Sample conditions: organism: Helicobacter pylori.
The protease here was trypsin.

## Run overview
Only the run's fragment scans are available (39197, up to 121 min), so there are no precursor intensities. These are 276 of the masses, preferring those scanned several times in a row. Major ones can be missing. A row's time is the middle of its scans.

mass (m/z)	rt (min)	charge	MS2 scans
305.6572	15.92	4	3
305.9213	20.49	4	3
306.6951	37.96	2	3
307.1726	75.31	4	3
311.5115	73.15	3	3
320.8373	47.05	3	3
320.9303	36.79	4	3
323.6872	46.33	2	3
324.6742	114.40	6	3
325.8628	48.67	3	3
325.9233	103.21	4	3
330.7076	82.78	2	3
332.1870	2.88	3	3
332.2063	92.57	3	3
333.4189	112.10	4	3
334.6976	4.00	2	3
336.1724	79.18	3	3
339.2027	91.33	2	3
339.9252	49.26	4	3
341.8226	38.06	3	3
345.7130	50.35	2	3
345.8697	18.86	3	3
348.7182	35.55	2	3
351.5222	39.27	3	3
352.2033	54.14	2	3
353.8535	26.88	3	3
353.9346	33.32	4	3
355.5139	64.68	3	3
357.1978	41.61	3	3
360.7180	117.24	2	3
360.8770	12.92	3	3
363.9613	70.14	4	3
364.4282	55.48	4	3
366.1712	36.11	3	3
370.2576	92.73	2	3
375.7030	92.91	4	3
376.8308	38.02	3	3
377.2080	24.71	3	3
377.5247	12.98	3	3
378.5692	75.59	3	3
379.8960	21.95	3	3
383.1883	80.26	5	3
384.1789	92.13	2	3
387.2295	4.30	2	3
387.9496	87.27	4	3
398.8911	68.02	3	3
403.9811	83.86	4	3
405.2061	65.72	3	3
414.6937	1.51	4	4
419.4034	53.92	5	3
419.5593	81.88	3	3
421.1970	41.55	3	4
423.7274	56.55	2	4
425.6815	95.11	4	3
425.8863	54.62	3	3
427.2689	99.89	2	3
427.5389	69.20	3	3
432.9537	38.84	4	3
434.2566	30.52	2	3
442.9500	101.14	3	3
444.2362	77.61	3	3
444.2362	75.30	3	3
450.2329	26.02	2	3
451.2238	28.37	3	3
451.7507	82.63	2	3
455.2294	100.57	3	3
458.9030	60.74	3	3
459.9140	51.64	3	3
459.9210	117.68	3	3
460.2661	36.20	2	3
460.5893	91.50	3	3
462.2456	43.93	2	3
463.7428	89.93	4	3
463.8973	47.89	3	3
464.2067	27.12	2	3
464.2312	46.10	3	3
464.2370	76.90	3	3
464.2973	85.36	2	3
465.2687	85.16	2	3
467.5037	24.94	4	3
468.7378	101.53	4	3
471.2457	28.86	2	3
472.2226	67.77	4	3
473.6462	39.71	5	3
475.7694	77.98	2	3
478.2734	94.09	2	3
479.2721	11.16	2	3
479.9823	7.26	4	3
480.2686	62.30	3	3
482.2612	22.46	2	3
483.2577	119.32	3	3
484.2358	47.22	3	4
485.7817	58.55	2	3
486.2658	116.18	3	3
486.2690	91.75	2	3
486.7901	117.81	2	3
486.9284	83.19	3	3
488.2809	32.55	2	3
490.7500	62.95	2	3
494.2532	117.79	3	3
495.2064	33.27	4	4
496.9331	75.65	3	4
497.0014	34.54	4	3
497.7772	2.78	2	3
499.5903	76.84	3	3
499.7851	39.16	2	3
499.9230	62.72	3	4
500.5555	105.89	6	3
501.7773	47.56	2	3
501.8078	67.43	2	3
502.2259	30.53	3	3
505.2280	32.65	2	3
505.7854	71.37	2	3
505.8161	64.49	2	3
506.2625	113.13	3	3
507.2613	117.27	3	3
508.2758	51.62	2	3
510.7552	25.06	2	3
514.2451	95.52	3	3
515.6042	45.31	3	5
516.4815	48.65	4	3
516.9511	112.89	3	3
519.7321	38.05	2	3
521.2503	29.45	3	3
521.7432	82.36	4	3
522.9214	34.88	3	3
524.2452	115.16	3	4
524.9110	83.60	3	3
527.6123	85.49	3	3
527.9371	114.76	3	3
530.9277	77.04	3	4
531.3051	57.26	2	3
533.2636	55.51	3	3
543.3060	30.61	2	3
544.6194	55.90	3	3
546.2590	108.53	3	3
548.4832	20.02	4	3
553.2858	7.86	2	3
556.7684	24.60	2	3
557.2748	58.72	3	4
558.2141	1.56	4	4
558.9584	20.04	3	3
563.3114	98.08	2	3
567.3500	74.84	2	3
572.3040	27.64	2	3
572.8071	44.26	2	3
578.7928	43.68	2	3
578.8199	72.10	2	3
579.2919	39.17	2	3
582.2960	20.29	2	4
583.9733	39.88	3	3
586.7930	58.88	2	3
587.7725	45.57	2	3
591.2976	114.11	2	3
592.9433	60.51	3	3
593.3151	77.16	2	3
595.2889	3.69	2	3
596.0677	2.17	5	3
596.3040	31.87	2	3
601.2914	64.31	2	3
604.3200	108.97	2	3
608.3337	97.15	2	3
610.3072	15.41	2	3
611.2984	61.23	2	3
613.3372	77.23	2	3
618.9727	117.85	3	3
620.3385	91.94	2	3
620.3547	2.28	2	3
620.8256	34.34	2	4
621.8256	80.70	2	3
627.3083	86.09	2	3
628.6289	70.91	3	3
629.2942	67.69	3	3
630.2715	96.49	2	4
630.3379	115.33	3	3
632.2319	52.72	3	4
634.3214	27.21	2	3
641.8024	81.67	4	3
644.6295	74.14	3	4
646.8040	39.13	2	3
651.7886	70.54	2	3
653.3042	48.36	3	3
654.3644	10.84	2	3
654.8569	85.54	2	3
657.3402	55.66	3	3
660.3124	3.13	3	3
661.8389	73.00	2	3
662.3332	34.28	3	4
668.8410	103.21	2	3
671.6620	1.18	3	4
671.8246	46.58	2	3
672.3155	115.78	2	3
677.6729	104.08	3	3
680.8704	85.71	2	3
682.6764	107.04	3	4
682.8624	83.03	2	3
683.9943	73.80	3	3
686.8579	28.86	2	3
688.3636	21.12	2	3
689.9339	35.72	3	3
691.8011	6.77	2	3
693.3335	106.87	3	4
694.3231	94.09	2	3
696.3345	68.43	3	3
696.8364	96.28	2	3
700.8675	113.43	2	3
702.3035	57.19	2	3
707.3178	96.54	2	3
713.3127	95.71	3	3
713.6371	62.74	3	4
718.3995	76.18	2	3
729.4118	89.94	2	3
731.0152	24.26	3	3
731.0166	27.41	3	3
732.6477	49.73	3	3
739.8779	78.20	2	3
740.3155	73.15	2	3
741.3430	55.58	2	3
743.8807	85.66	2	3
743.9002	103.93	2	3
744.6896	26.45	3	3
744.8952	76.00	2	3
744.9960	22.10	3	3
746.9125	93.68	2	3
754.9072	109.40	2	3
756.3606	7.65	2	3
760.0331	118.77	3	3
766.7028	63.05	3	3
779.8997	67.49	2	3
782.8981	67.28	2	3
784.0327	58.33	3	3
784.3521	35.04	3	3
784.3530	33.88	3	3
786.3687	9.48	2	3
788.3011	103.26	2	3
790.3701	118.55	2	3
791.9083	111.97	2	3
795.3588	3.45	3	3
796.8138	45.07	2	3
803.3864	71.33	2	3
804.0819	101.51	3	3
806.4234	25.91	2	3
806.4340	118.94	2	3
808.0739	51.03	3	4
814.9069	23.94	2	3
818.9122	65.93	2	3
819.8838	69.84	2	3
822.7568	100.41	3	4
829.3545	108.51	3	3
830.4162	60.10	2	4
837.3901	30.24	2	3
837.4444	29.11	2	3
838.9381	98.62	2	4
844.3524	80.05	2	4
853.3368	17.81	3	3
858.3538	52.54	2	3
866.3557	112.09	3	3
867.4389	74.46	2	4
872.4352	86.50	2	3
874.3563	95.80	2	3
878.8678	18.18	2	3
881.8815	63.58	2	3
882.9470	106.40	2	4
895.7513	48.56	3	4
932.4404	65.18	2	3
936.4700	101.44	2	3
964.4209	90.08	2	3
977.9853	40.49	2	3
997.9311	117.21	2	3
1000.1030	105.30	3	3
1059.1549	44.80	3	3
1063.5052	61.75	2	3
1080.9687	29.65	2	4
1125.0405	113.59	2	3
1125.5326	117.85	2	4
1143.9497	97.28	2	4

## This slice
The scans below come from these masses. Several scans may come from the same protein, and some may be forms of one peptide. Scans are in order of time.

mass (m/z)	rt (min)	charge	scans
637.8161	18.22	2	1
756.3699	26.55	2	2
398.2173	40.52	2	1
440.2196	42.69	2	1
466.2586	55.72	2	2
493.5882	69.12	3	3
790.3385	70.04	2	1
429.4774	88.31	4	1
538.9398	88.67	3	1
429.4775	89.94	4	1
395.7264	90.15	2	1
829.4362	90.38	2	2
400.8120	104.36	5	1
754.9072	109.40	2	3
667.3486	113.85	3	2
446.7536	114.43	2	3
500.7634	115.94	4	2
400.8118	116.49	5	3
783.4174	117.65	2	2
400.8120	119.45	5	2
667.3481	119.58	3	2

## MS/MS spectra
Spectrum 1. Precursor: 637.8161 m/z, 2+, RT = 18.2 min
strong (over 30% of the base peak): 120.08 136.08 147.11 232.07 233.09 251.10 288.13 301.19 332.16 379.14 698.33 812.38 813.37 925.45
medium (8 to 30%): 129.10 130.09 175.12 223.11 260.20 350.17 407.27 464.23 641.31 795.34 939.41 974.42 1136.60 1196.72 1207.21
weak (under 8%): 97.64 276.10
Peak annotations: 136.08: imm. Y, 175.12: y1, 223.11: a2, 233.09: b2-H2O, 251.10: b2, 332.16: b3-H2O, 350.17: b3, 641.31: y6, 698.33: y7, 795.34: y8-NH3, 812.38: y8, 925.45: y9
Matches:
#1 YSVLNGGASNHR | 99%
Source protein: Probable nicotinate-nucleotide pyrophosphorylase [carboxylating] (nadC, Q9ZJN2)

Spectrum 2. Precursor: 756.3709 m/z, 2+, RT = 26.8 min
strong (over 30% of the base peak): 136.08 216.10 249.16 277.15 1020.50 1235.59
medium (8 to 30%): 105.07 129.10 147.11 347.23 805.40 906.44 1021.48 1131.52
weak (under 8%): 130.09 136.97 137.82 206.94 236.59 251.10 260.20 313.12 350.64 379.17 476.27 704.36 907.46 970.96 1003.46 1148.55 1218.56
Peak annotations: 129.10: y1-H2O, 130.09: y1-NH3, 136.08: imm. Y, 147.11: y1, 216.10: internal-SQ, 249.16: a2, 251.10: internal-YS, 260.20: y2, 277.15: b2, 347.23: y3, 476.27: y4, 704.36: y6, 805.40: y7, 906.44: y8, 1003.46: y9-NH3, 1020.50: y9, 1131.52: y10-NH3, 1148.55: y10, 1218.56: y11-NH3, 1235.59: y11
Matches:
#1 LYSQNTTNNESIK | 99%
Source protein: Ferrous iron transport protein B (feoB, A0A7K1P232)

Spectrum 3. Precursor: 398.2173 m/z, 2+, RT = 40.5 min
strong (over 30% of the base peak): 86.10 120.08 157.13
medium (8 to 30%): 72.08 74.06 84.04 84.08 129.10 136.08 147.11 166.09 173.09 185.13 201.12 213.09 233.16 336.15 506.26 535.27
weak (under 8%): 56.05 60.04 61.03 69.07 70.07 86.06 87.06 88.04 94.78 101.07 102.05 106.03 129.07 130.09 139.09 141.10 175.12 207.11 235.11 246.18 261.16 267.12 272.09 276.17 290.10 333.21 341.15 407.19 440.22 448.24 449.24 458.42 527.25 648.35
Peak annotations: 60.04: imm. S, 72.08: imm. V, 84.08: imm. K-NH3, 86.10: imm. L/I, 88.04: imm. D, 120.08: imm. F, 129.10: y1-H2O, 130.09: y1-NH3, 147.11: y1, 201.12: internal-LS, 233.16: a2, 246.18: y2, 261.16: b2, 272.09: internal-SDS-H2O, 290.10: internal-SDS, 333.21: y3, 448.24: y4, 535.27: y5, 648.35: y6
Matches:
#1 FLSDSVK | 99%
Source protein: Ferrous iron transport protein B (feoB, A0A7K1P232)

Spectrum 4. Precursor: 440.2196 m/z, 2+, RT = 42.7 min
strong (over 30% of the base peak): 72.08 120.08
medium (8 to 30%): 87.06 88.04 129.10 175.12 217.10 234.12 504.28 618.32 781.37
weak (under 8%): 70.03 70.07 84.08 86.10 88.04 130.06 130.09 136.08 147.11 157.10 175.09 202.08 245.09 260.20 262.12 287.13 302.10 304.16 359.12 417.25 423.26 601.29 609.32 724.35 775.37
Peak annotations: 86.10: imm. L/I, 87.06: a1, 120.08: imm. F, 175.12: y1, 234.12: a2, 245.09: b2-NH3, 262.12: b2, 287.13: y2-NH3, 304.16: y2, 417.25: y3, 504.28: y4, 601.29: y5-NH3, 618.32: y5
Matches:
#1 NFNSLER | 99%
Source protein: a variant or close relative of 3-dehydroquinate synthase (aroB, P56081)

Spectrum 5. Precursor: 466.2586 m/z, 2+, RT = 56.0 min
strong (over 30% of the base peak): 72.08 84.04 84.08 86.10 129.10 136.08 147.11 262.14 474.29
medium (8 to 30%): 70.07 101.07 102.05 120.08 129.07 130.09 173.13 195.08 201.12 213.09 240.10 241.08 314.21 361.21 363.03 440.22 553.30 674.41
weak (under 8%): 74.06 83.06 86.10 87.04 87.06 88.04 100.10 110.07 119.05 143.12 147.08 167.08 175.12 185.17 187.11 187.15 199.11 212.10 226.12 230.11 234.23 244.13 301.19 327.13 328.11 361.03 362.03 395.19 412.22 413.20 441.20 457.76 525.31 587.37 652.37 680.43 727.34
Peak annotations: 72.08: imm. V, 84.04: imm. E-H2O, 84.08: imm. K-NH3, 86.10: imm. L/I, 88.04: imm. D, 101.07: a1, 102.05: imm. E, 129.10: y1-H2O, 130.09: y1-NH3, 147.11: y1, 173.13: internal-SL-CO, 201.12: internal-SL, 230.11: a2, 240.10: b2-H2O, 241.08: b2-NH3, 244.13: y2-H2O, 262.14: y2, 314.21: internal-SLL, 327.13: b3-H2O, 328.11: b3-NH3, 361.21: y3, 440.22: b4-H2O, 441.20: b4-NH3, 474.29: y4, 553.30: b5-H2O, 587.37: y5, 652.37: b6-H2O, 674.41: y6
Matches:
#1 QESLLVDK | 99%
Source protein: Ferrous iron transport protein B (feoB, A0A7K1P232)

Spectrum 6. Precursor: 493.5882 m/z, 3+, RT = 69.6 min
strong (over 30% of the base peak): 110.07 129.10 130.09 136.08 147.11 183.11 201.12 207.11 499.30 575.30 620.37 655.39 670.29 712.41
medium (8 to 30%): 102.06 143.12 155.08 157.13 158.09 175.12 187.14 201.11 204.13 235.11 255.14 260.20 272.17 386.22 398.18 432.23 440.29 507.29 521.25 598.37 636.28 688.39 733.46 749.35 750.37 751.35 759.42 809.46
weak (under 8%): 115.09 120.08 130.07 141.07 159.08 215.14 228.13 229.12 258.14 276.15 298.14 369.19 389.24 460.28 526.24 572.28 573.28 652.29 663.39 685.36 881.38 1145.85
Peak annotations: none made
Matches: none found

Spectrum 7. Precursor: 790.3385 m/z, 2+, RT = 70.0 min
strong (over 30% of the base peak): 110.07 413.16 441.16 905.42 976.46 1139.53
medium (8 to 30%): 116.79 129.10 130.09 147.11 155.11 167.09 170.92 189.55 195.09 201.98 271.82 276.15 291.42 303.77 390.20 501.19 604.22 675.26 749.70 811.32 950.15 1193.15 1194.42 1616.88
Peak annotations: 110.07: imm. H, 129.10: y1-H2O, 130.09: y1-NH3, 147.11: y1, 167.09: internal-GH-CO, 195.09: internal-GH, 276.15: y2, 390.20: y3, 413.16: a4, 441.16: b4, 604.22: b5, 675.26: b6, 905.42: y8, 976.46: y9, 1139.53: y10
Matches:
#1 DMGHYAASDEINEK | 90%
Source protein: Uncharacterized protein (HPATCC43504_01532, A0A2L2I3Y6)

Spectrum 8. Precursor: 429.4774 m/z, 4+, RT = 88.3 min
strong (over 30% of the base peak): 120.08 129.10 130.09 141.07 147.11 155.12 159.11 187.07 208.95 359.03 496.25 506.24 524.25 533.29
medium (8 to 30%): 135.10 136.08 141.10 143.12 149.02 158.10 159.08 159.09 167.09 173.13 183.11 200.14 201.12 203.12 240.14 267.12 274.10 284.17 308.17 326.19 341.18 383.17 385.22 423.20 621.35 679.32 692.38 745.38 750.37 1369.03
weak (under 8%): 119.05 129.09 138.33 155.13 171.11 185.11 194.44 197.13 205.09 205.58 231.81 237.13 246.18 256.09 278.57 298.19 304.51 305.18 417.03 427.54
Peak annotations: 129.10: y1-H2O, 130.09: y1-NH3, 143.12: a1, 147.11: y1, 171.11: b1, 256.09: internal-GES-H2O, 274.10: internal-GES, 284.17: y2, 308.17: b2, 385.22: y3, 423.20: b3, 496.25: a4, 506.24: b4-H2O, 524.25: b4, 621.35: y5, 692.38: y6
Matches:
#1 [Carbamidomethyl]-LHDTIGESLAHVTHK | 85%
Source protein: Catalase (katA, P77872)

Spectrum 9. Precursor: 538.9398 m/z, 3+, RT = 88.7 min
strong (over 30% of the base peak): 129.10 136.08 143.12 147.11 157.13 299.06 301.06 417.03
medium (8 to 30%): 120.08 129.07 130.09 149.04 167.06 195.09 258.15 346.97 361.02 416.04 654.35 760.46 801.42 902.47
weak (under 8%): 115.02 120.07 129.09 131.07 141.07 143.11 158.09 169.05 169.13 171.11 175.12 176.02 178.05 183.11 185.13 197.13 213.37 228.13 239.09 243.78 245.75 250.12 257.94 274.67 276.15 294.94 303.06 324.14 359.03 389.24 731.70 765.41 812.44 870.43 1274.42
Peak annotations: 120.08: imm. F, 129.07: b2, 129.10: y1-H2O, 130.09: y1-NH3, 136.08: imm. Y, 147.11: y1, 258.15: y2-H2O, 276.15: y2, 389.24: y3, 654.35: y6, 801.42: y7, 902.47: y8
Matches:
#1 AGLNYGHTFGHAIEK | 99%
Source protein: 3-dehydroquinate synthase (aroB, P56081)

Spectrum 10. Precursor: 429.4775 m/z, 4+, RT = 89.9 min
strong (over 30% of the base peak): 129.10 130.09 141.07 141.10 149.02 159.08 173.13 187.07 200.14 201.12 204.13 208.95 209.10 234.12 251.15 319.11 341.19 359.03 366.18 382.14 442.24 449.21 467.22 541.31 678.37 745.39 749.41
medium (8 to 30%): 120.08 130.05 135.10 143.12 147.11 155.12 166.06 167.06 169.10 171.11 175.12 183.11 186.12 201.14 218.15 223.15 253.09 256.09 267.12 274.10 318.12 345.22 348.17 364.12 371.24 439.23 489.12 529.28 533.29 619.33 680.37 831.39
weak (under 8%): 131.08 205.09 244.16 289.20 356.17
Peak annotations: 129.10: y1-H2O, 130.09: y1-NH3, 147.11: y1, 223.15: a2, 251.15: b2, 256.09: internal-GES-H2O, 274.10: internal-GES, 341.19: y2, 348.17: b3-H2O, 366.18: b3, 439.23: a4, 442.24: y3, 449.21: b4-H2O, 467.22: b4, 541.31: y4, 619.33: b6-H2O, 678.37: y5, 749.41: y6
Matches:
#1 LHDTIGESLAHVTH[Carbamidomethyl]K | 75%
Source protein: Catalase (katA, P77872), if the peptide is right

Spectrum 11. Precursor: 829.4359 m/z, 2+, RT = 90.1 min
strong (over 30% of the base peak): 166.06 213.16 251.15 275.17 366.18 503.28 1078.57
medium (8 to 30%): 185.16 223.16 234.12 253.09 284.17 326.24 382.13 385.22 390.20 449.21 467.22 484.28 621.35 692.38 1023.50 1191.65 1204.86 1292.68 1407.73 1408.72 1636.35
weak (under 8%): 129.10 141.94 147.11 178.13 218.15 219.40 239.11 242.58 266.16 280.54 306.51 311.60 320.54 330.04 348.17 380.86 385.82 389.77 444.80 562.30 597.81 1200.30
Against scan 8, this peptide measures about 57.02 Da lighter. Recurring here: that scan's y1, y2, y3, y5 and y6. Shifted by that mass: scan 8's b2 to 251.15, b3 to 366.18, b4 to 467.22.
Peak annotations: 129.10: y1-H2O, 147.11: y1, 223.16: a2, 239.11: internal-TH, 251.15: b2, 253.09: internal-HD, 266.16: y2-H2O, 284.17: y2, 348.17: b3-H2O, 366.18: b3, 385.22: y3, 449.21: b4-H2O, 467.22: b4, 484.28: y4, 562.30: b5-H2O, 621.35: y5, 692.38: y6, 1078.57: y10, 1191.65: y11, 1292.68: y12, 1407.73: y13, 1408.72: y13 iso1
Matches:
#1 LHDTIGESLAHVTHK | 99%
Source protein: Catalase (katA, P77872)

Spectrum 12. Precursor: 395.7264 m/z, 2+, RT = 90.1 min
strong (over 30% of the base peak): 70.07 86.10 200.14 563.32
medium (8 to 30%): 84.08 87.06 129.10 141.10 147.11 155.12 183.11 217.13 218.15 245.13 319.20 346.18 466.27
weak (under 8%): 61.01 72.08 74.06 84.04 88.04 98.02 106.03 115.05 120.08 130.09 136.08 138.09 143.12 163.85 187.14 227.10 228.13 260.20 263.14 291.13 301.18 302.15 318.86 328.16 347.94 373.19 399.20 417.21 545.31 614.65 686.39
Peak annotations: 70.07: imm. P, 74.06: imm. T, 84.08: imm. K-NH3, 86.10: imm. L/I, 87.06: a1, 120.08: imm. F, 129.10: y1-H2O, 130.09: y1-NH3, 147.11: y1, 200.14: a2, 217.13: internal-PF-CO, 218.15: y2, 228.13: b2, 245.13: internal-PF, 301.18: y3-H2O, 319.20: y3, 328.16: internal-PFT-H2O, 346.18: internal-PFT, 417.21: internal-PFTA, 466.27: y4, 545.31: y5-H2O, 563.32: y5
Matches:
#1 NLPFTAK | 99%
Source protein: Probable nicotinate-nucleotide pyrophosphorylase [carboxylating] (nadC, Q9ZJN2)

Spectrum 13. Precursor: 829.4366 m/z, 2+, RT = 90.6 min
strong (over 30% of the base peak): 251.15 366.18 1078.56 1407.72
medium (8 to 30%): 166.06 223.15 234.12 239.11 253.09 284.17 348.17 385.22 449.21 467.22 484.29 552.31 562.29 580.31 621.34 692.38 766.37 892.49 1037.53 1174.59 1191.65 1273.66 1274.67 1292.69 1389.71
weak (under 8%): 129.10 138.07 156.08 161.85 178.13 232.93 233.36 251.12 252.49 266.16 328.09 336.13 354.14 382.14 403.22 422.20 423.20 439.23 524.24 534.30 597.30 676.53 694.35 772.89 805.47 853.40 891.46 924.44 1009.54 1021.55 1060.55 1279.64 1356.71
Same precursor as scan 11. Recurring here: that scan's y3, y4, y5, y6, y10, y11, y12 and y13.
Peak annotations: 129.10: y1-H2O, 223.15: a2, 239.11: internal-TH, 251.15: b2, 253.09: internal-HD, 266.16: y2-H2O, 284.17: y2, 336.13: internal-HDT-H2O, 348.17: b3-H2O, 354.14: internal-HDT, 366.18: b3, 385.22: y3, 439.23: a4, 449.21: b4-H2O, 467.22: b4, 484.29: y4, 552.31: a5, 562.29: b5-H2O, 580.31: b5, 621.34: y5, 692.38: y6, 766.37: b7, 772.89: y14^2, 805.47: y7, 853.40: b8, 892.49: y8, 1021.55: y9, 1037.53: b10, 1060.55: y10-H2O, 1078.56: y10, 1174.59: b11, 1191.65: y11, 1273.66: b12, 1274.67: y12-H2O, 1292.69: y12, 1356.71: b13-H2O, 1389.71: y13-H2O, 1407.72: y13
Matches:
#1 LHDTIGESLAHVTHK | 99%
Source protein: Catalase (katA, P77872)

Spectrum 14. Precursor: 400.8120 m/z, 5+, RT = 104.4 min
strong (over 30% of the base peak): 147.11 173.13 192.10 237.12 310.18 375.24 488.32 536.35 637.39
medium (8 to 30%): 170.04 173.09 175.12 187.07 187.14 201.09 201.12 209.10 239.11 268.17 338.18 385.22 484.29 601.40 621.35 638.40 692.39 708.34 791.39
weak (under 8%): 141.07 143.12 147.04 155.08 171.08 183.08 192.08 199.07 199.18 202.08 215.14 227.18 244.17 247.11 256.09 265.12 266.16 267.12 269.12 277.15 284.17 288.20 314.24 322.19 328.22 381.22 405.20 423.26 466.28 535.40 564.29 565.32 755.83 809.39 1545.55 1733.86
Against scan 8, this peptide measures about 285.14 Da heavier. Shared peaks include scan 8's y1, y2, y3, y5 and y6. Moved by the same mass: scan 8's b3 to 708.34 (b5 here), b4 to 809.39 (b6 here).
Peak annotations: 147.11: y1, 266.16: y2-H2O, 269.12: b2-NH3, 284.17: y2, 338.18: y6-NH3^2, 381.22: b3-H2O, 385.22: y3, 405.20: b6^2, 466.28: y4-H2O, 484.29: y4, 621.35: y5, 692.39: y6, 708.34: b5, 791.39: b6-H2O, 809.39: b6
Matches:
#1 ERLH[Carbamidomethyl]DTIGESLAHVTHK | 65%
#2 ERLHD[Carbamidomethyl]TIGESLAHVTHK | 20%
Positional isomers that this scan does not fully resolve.
Source protein: Catalase (katA, P77872)

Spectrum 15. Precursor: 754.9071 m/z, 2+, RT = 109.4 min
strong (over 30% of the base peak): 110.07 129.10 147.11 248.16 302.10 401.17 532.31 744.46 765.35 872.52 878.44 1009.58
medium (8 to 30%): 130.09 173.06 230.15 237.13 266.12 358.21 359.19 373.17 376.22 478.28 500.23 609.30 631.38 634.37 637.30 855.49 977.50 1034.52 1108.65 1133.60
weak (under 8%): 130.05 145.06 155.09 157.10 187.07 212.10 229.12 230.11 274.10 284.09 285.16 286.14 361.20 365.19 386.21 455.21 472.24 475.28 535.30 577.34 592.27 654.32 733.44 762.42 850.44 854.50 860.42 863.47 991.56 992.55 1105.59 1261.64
Peak annotations: 110.07: imm. H, 129.10: y1-H2O, 130.09: y1-NH3, 145.06: a2, 147.11: y1, 157.10: internal-VG, 173.06: b2, 187.07: internal-GE, 212.10: internal-QT-H2O, 229.12: internal-EV, 230.11: internal-QT, 230.15: y2-H2O, 237.13: internal-VH, 248.16: y2, 266.12: internal-HQ, 274.10: a3, 284.09: b3-H2O, 285.16: internal-GVQ, 286.14: internal-GEV, 302.10: b3, 358.21: y3-H2O, 359.19: y3-NH3, 365.19: internal-VHQ, 373.17: a4, 376.22: y3, 386.21: internal-GVQT, 401.17: b4, 472.24: a5, 475.28: y4, 478.28: internal-VHQL, 500.23: b5, 532.31: y5, 609.30: a6, 631.38: y6, 637.30: b6, 744.46: y7, 765.35: b7, 850.44: a8, 854.50: y8-H2O, 855.49: y8-NH3, 860.42: b8-H2O, 872.52: y8, 878.44: b8, 977.50: b9, 991.56: y9-H2O, 992.55: y9-NH3, 1009.58: y9, 1034.52: b10, 1108.65: y10, 1133.60: b11
Matches:
#1 DGEVVHQLVGVQTK | 99%
Source protein: Thioredoxin (trxA, P66928)

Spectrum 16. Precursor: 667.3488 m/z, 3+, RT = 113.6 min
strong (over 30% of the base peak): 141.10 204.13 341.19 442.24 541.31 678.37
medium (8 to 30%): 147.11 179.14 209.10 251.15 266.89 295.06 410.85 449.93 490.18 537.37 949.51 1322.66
Peak annotations: 147.11: y1, 209.10: internal-AH, 251.15: internal-LH, 341.19: y2, 442.24: y3, 541.31: y4, 678.37: y5, 949.51: y8, 1322.66: b12
Matches:
#1 ERLHDTIGESLAHVTH[Carbamidomethyl]K | 35%
Source protein: Catalase (katA, P77872), if the peptide is right

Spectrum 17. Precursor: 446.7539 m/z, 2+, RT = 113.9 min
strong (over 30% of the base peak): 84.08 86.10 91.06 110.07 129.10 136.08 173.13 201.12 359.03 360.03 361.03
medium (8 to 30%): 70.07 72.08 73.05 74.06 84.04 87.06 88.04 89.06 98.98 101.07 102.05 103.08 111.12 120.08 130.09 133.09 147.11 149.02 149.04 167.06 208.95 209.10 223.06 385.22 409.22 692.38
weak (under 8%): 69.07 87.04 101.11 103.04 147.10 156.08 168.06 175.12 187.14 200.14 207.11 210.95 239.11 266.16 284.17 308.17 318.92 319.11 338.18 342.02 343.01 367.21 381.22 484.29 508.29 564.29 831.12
Relative to scan 11, the neutral mass is about 765.36 Da lighter. The peaks in common include scan 11's y1, y2, y3, y4 and y6.
Peak annotations: 72.08: imm. V, 74.06: imm. T, 84.08: imm. K-NH3, 86.10: imm. L/I, 101.11: imm. K, 110.07: imm. H, 129.10: y1-H2O, 130.09: y1-NH3, 147.11: y1, 173.13: a2, 201.12: b2, 266.16: y2-H2O, 284.17: y2, 308.17: internal-AHV, 338.18: y6-NH3^2, 367.21: y3-H2O, 381.22: a4, 385.22: y3, 409.22: b4, 484.29: y4, 508.29: b5, 692.38: y6
Matches:
#1 SLAHVTHK | 98%
Source protein: Catalase (katA, P77872)

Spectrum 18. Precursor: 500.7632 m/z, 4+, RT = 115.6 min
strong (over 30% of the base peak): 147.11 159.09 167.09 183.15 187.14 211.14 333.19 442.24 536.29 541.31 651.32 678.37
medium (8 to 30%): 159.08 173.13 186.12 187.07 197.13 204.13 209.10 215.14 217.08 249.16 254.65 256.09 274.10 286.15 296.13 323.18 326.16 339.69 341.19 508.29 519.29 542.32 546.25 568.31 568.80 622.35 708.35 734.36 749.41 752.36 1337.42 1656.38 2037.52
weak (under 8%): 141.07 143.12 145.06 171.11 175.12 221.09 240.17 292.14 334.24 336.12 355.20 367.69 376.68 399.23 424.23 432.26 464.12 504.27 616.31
Peak annotations: 147.11: y1, 256.09: internal-GES-H2O, 274.10: internal-GES, 286.15: b2, 323.18: y2-H2O, 326.16: b5^2, 339.69: y5^2, 341.19: y2, 367.69: b6-H2O^2, 399.23: b3, 424.23: y3-H2O, 442.24: y3, 536.29: b4, 541.31: y4, 651.32: b5, 678.37: y5, 734.36: b6-H2O, 749.41: y6, 752.36: b6
Matches:
#1 ERLHDTIGESLAHVTH[Carbamidomethyl]K | 65%
#2 ERLHDTIGESLAHVTHK[Carbamidomethyl] | 5%
Positional isomers that this scan does not fully resolve.
Source protein: Catalase (katA, P77872), if the peptide is right

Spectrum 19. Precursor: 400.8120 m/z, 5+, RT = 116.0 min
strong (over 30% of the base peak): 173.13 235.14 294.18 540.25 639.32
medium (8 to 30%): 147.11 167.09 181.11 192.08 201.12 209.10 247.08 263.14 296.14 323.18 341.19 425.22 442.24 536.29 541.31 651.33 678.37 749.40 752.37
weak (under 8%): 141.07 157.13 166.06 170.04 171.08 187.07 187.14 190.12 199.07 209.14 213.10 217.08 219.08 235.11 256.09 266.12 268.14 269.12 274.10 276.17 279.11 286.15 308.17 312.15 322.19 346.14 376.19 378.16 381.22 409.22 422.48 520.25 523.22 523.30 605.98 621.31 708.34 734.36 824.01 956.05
Peak annotations: 147.11: y1, 181.11: y4^3, 268.14: b2-H2O, 269.12: b2-NH3, 286.15: b2, 308.17: internal-AHV, 322.19: internal-LAH, 323.18: y2-H2O, 341.19: y2, 381.22: b3-H2O, 409.22: internal-SLAH, 442.24: y3, 523.30: y4-H2O, 536.29: b4, 541.31: y4, 651.33: b5, 678.37: y5, 734.36: b6-H2O, 749.40: y6, 752.37: b6
Matches:
#1 ERLHDTIGESLAHVTH[Carbamidomethyl]K | 90%
Source protein: Catalase (katA, P77872)

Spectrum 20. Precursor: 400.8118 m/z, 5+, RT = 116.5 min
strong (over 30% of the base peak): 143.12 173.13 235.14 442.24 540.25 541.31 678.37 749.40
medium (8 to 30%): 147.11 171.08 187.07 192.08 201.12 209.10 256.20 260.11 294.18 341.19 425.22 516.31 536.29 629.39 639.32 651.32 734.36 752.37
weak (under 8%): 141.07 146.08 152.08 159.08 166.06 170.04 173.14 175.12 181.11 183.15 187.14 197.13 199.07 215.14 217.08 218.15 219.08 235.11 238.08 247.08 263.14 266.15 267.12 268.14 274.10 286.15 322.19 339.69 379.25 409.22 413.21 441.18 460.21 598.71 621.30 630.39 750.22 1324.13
The same precursor as scan 19. The peaks in common include that scan's b6, y1, y2, y3, y4, y4^3, y5 and y6.
Peak annotations: 147.11: y1, 159.08: internal-GE-CO, 173.13: internal-SL-CO, 181.11: y4^3, 187.07: internal-GE, 187.14: internal-TI-CO, 197.13: internal-TI-H2O, 199.07: internal-DT-H2O, 201.12: internal-SL, 209.10: internal-AH, 215.14: internal-TI, 217.08: internal-DT, 268.14: b2-H2O, 274.10: internal-GES, 286.15: b2, 322.19: internal-LAH, 339.69: y5^2, 341.19: y2, 409.22: internal-SLAH, 425.22: y3-NH3, 442.24: y3, 536.29: b4, 541.31: y4, 651.32: b5, 678.37: y5, 734.36: b6-H2O, 749.40: y6, 752.37: b6
Matches:
#1 ERLHDTIGESLAHVTH[Carbamidomethyl]K | 90%
Source protein: Catalase (katA, P77872)

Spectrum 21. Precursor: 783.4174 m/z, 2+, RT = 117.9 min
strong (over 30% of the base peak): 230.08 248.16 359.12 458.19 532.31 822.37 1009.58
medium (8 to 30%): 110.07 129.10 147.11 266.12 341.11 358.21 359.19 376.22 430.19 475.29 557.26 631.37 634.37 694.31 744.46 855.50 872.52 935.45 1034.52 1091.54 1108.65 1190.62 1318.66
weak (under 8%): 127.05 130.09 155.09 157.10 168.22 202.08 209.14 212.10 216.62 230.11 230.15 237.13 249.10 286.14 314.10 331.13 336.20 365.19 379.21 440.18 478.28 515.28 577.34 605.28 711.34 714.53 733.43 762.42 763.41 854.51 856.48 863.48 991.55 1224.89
Against scan 15, this peptide measures about 57.02 Da heavier. Recurring here: that scan's y3, y4, y5, y6, y7, y8, y9 and y10. Moved by the same mass: scan 15's b2 to 230.08, b3 to 359.12, b4 to 458.19, b5 to 557.26, b6 to 694.31.
Peak annotations: 110.07: imm. H, 129.10: y1-H2O, 130.09: y1-NH3, 147.11: y1, 157.10: internal-VG, 202.08: a2, 209.14: internal-VH-CO, 212.10: internal-QT-H2O, 230.08: b2, 230.11: internal-QT, 230.15: y2-H2O, 237.13: internal-VH, 248.16: y2, 266.12: internal-HQ, 286.14: internal-GEV, 331.13: a3, 336.20: internal-VVH, 341.11: b3-H2O, 358.21: y3-H2O, 359.12: b3, 359.19: y3-NH3, 365.19: internal-VHQ, 376.22: y3, 379.21: internal-HQL, 430.19: a4, 440.18: b4-H2O, 458.19: b4, 475.29: y4, 478.28: internal-VHQL, 515.28: y5-NH3, 532.31: y5, 557.26: b5, 631.37: y6, 694.31: b6, 744.46: y7, 822.37: b7, 854.51: y8-H2O, 855.50: y8-NH3, 872.52: y8, 935.45: b8, 1009.58: y9, 1034.52: b9, 1091.54: b10, 1108.65: y10, 1190.62: b11
Matches:
#1 [Carbamidomethyl]-DGEVVHQLVGVQTK | 70%
Source protein: Thioredoxin (trxA, P66928), if the peptide is right

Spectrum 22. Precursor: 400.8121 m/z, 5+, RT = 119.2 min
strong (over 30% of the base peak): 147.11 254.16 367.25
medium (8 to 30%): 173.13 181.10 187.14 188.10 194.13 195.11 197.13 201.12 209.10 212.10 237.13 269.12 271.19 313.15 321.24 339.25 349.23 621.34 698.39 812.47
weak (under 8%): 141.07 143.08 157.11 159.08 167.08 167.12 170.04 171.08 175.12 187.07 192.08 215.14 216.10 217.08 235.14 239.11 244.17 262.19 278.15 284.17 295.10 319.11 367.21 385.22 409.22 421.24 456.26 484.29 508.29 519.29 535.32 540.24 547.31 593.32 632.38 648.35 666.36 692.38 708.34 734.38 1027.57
Peak annotations: 147.11: y1, 159.08: a1, 187.07: b1, 284.17: y2, 367.21: y3-H2O, 385.22: y3, 456.26: b3, 484.29: y4, 593.32: b4, 621.34: y5, 692.38: y6, 708.34: b5
Matches:
#1 [Carbamidomethyl]-ERLHDTIGESLAHVTHK | 40%
#2 ERLH[Carbamidomethyl]DTIGESLAHVTHK | 25%
#3 E[Carbamidomethyl]RLHDTIGESLAHVTHK | 15%
Positional isomers that this scan does not fully resolve.
Source protein: Catalase (katA, P77872), if the peptide is right

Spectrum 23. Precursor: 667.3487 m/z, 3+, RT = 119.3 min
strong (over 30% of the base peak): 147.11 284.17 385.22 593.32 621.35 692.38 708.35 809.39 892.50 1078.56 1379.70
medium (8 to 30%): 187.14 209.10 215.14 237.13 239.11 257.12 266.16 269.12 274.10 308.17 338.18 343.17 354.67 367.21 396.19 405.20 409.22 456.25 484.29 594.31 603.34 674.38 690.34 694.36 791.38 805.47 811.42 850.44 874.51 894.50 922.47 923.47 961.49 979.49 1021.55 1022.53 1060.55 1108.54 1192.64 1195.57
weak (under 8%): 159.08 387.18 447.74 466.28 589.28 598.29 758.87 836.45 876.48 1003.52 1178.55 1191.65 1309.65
Relative to scan 8, the neutral mass is about 285.14 Da heavier. Shared peaks include scan 8's y1, y2, y3, y5 and y6. Moved by the same mass: scan 8's b1 to 456.25 (b3 here), b2 to 593.32 (b4 here), b3 to 708.35 (b5 here), b4 to 809.39 (b6 here).
Peak annotations: 147.11: y1, 159.08: a1, 187.14: internal-TI-CO, 209.10: internal-AH, 215.14: internal-TI, 237.13: internal-HV, 239.11: internal-TH, 266.16: y2-H2O, 274.10: internal-GES, 284.17: y2, 308.17: internal-AHV, 338.18: y6-NH3^2, 343.17: b2, 354.67: b5^2, 367.21: y3-H2O, 385.22: y3, 396.19: b6-H2O^2, 405.20: b6^2, 409.22: internal-SLAH, 456.25: b3, 466.28: y4-H2O, 484.29: y4, 589.28: b10-H2O^2, 593.32: b4, 598.29: b10^2, 603.34: y5-H2O, 621.35: y5, 674.38: y6-H2O, 692.38: y6, 708.35: b5, 758.87: b13^2, 791.38: b6-H2O, 805.47: y7, 809.39: b6, 892.50: y8, 922.47: b7, 961.49: b8-H2O, 979.49: b8, 1003.52: y9-H2O, 1021.55: y9, 1060.55: y10-H2O, 1078.56: y10, 1108.54: b9, 1178.55: b10-NH3, 1191.65: y11, 1195.57: b10, 1379.70: b12
Matches:
#1 [Carbamidomethyl]-ERLHDTIGESLAHVTHK | 75%
Source protein: Catalase (katA, P77872), if the peptide is right

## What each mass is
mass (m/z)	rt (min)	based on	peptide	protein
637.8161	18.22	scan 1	YSVLNGGASNHR	nadC
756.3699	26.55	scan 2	LYSQNTTNNESIK	feoB
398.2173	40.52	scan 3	FLSDSVK	feoB
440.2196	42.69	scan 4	NFNSLER	a variant or close relative of aroB
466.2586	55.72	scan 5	QESLLVDK	feoB
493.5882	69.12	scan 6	no label	-
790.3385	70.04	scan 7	DMGHYAASDEINEK	Uncharacterized protein (A0A2L2I3Y6)
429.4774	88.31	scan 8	[Carbamidomethyl]-LHDTIGESLAHVTHK	katA
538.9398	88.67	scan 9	AGLNYGHTFGHAIEK	aroB
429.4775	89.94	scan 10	LHDTIGESLAHVTH[Carbamidomethyl]K (uncertain)	katA, if the peptide is right
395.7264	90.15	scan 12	NLPFTAK	nadC
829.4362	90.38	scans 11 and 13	LHDTIGESLAHVTHK	katA
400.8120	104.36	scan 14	ERLH[Carbamidomethyl]DTIGESLAHVTHK (site uncertain)	katA
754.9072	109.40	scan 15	DGEVVHQLVGVQTK	trxA
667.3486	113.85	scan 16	ERLHDTIGESLAHVTH[Carbamidomethyl]K (only a guess)	katA, if the peptide is right
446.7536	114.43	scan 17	SLAHVTHK	katA
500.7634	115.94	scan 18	ERLHDTIGESLAHVTH[Carbamidomethyl]K (uncertain)	katA, if the peptide is right
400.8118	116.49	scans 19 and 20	ERLHDTIGESLAHVTH[Carbamidomethyl]K	katA
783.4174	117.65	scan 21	[Carbamidomethyl]-DGEVVHQLVGVQTK (uncertain)	trxA, if the peptide is right
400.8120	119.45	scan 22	[Carbamidomethyl]-ERLHDTIGESLAHVTHK (only a guess)	katA, if the peptide is right
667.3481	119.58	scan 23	[Carbamidomethyl]-ERLHDTIGESLAHVTHK (uncertain)	katA, if the peptide is right

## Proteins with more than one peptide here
- Scans 1 and 12: 2 peptides of Probable nicotinate-nucleotide pyrophosphorylase [carboxylating] (nadC, Q9ZJN2). These scans cover residues 137-148 and 178-184 of its 273 residues.
- Scans 2, 3 and 5: 3 peptides of Ferrous iron transport protein B (feoB, A0A7K1P232). These scans cover residues 165-177, 258-264 and 482-489 of its 642 residues.
- Scans 4 and 9: 2 peptides of 3-dehydroquinate synthase (aroB, P56081) or of its close relatives.
- Scans 8, 11, 13, 14, 17, 19 and 20: 3 peptides of Catalase (katA, P77872). These scans cover residues 442-458 of its 505 residues. Scans 10, 16, 18, 22 and 23 may belong here too.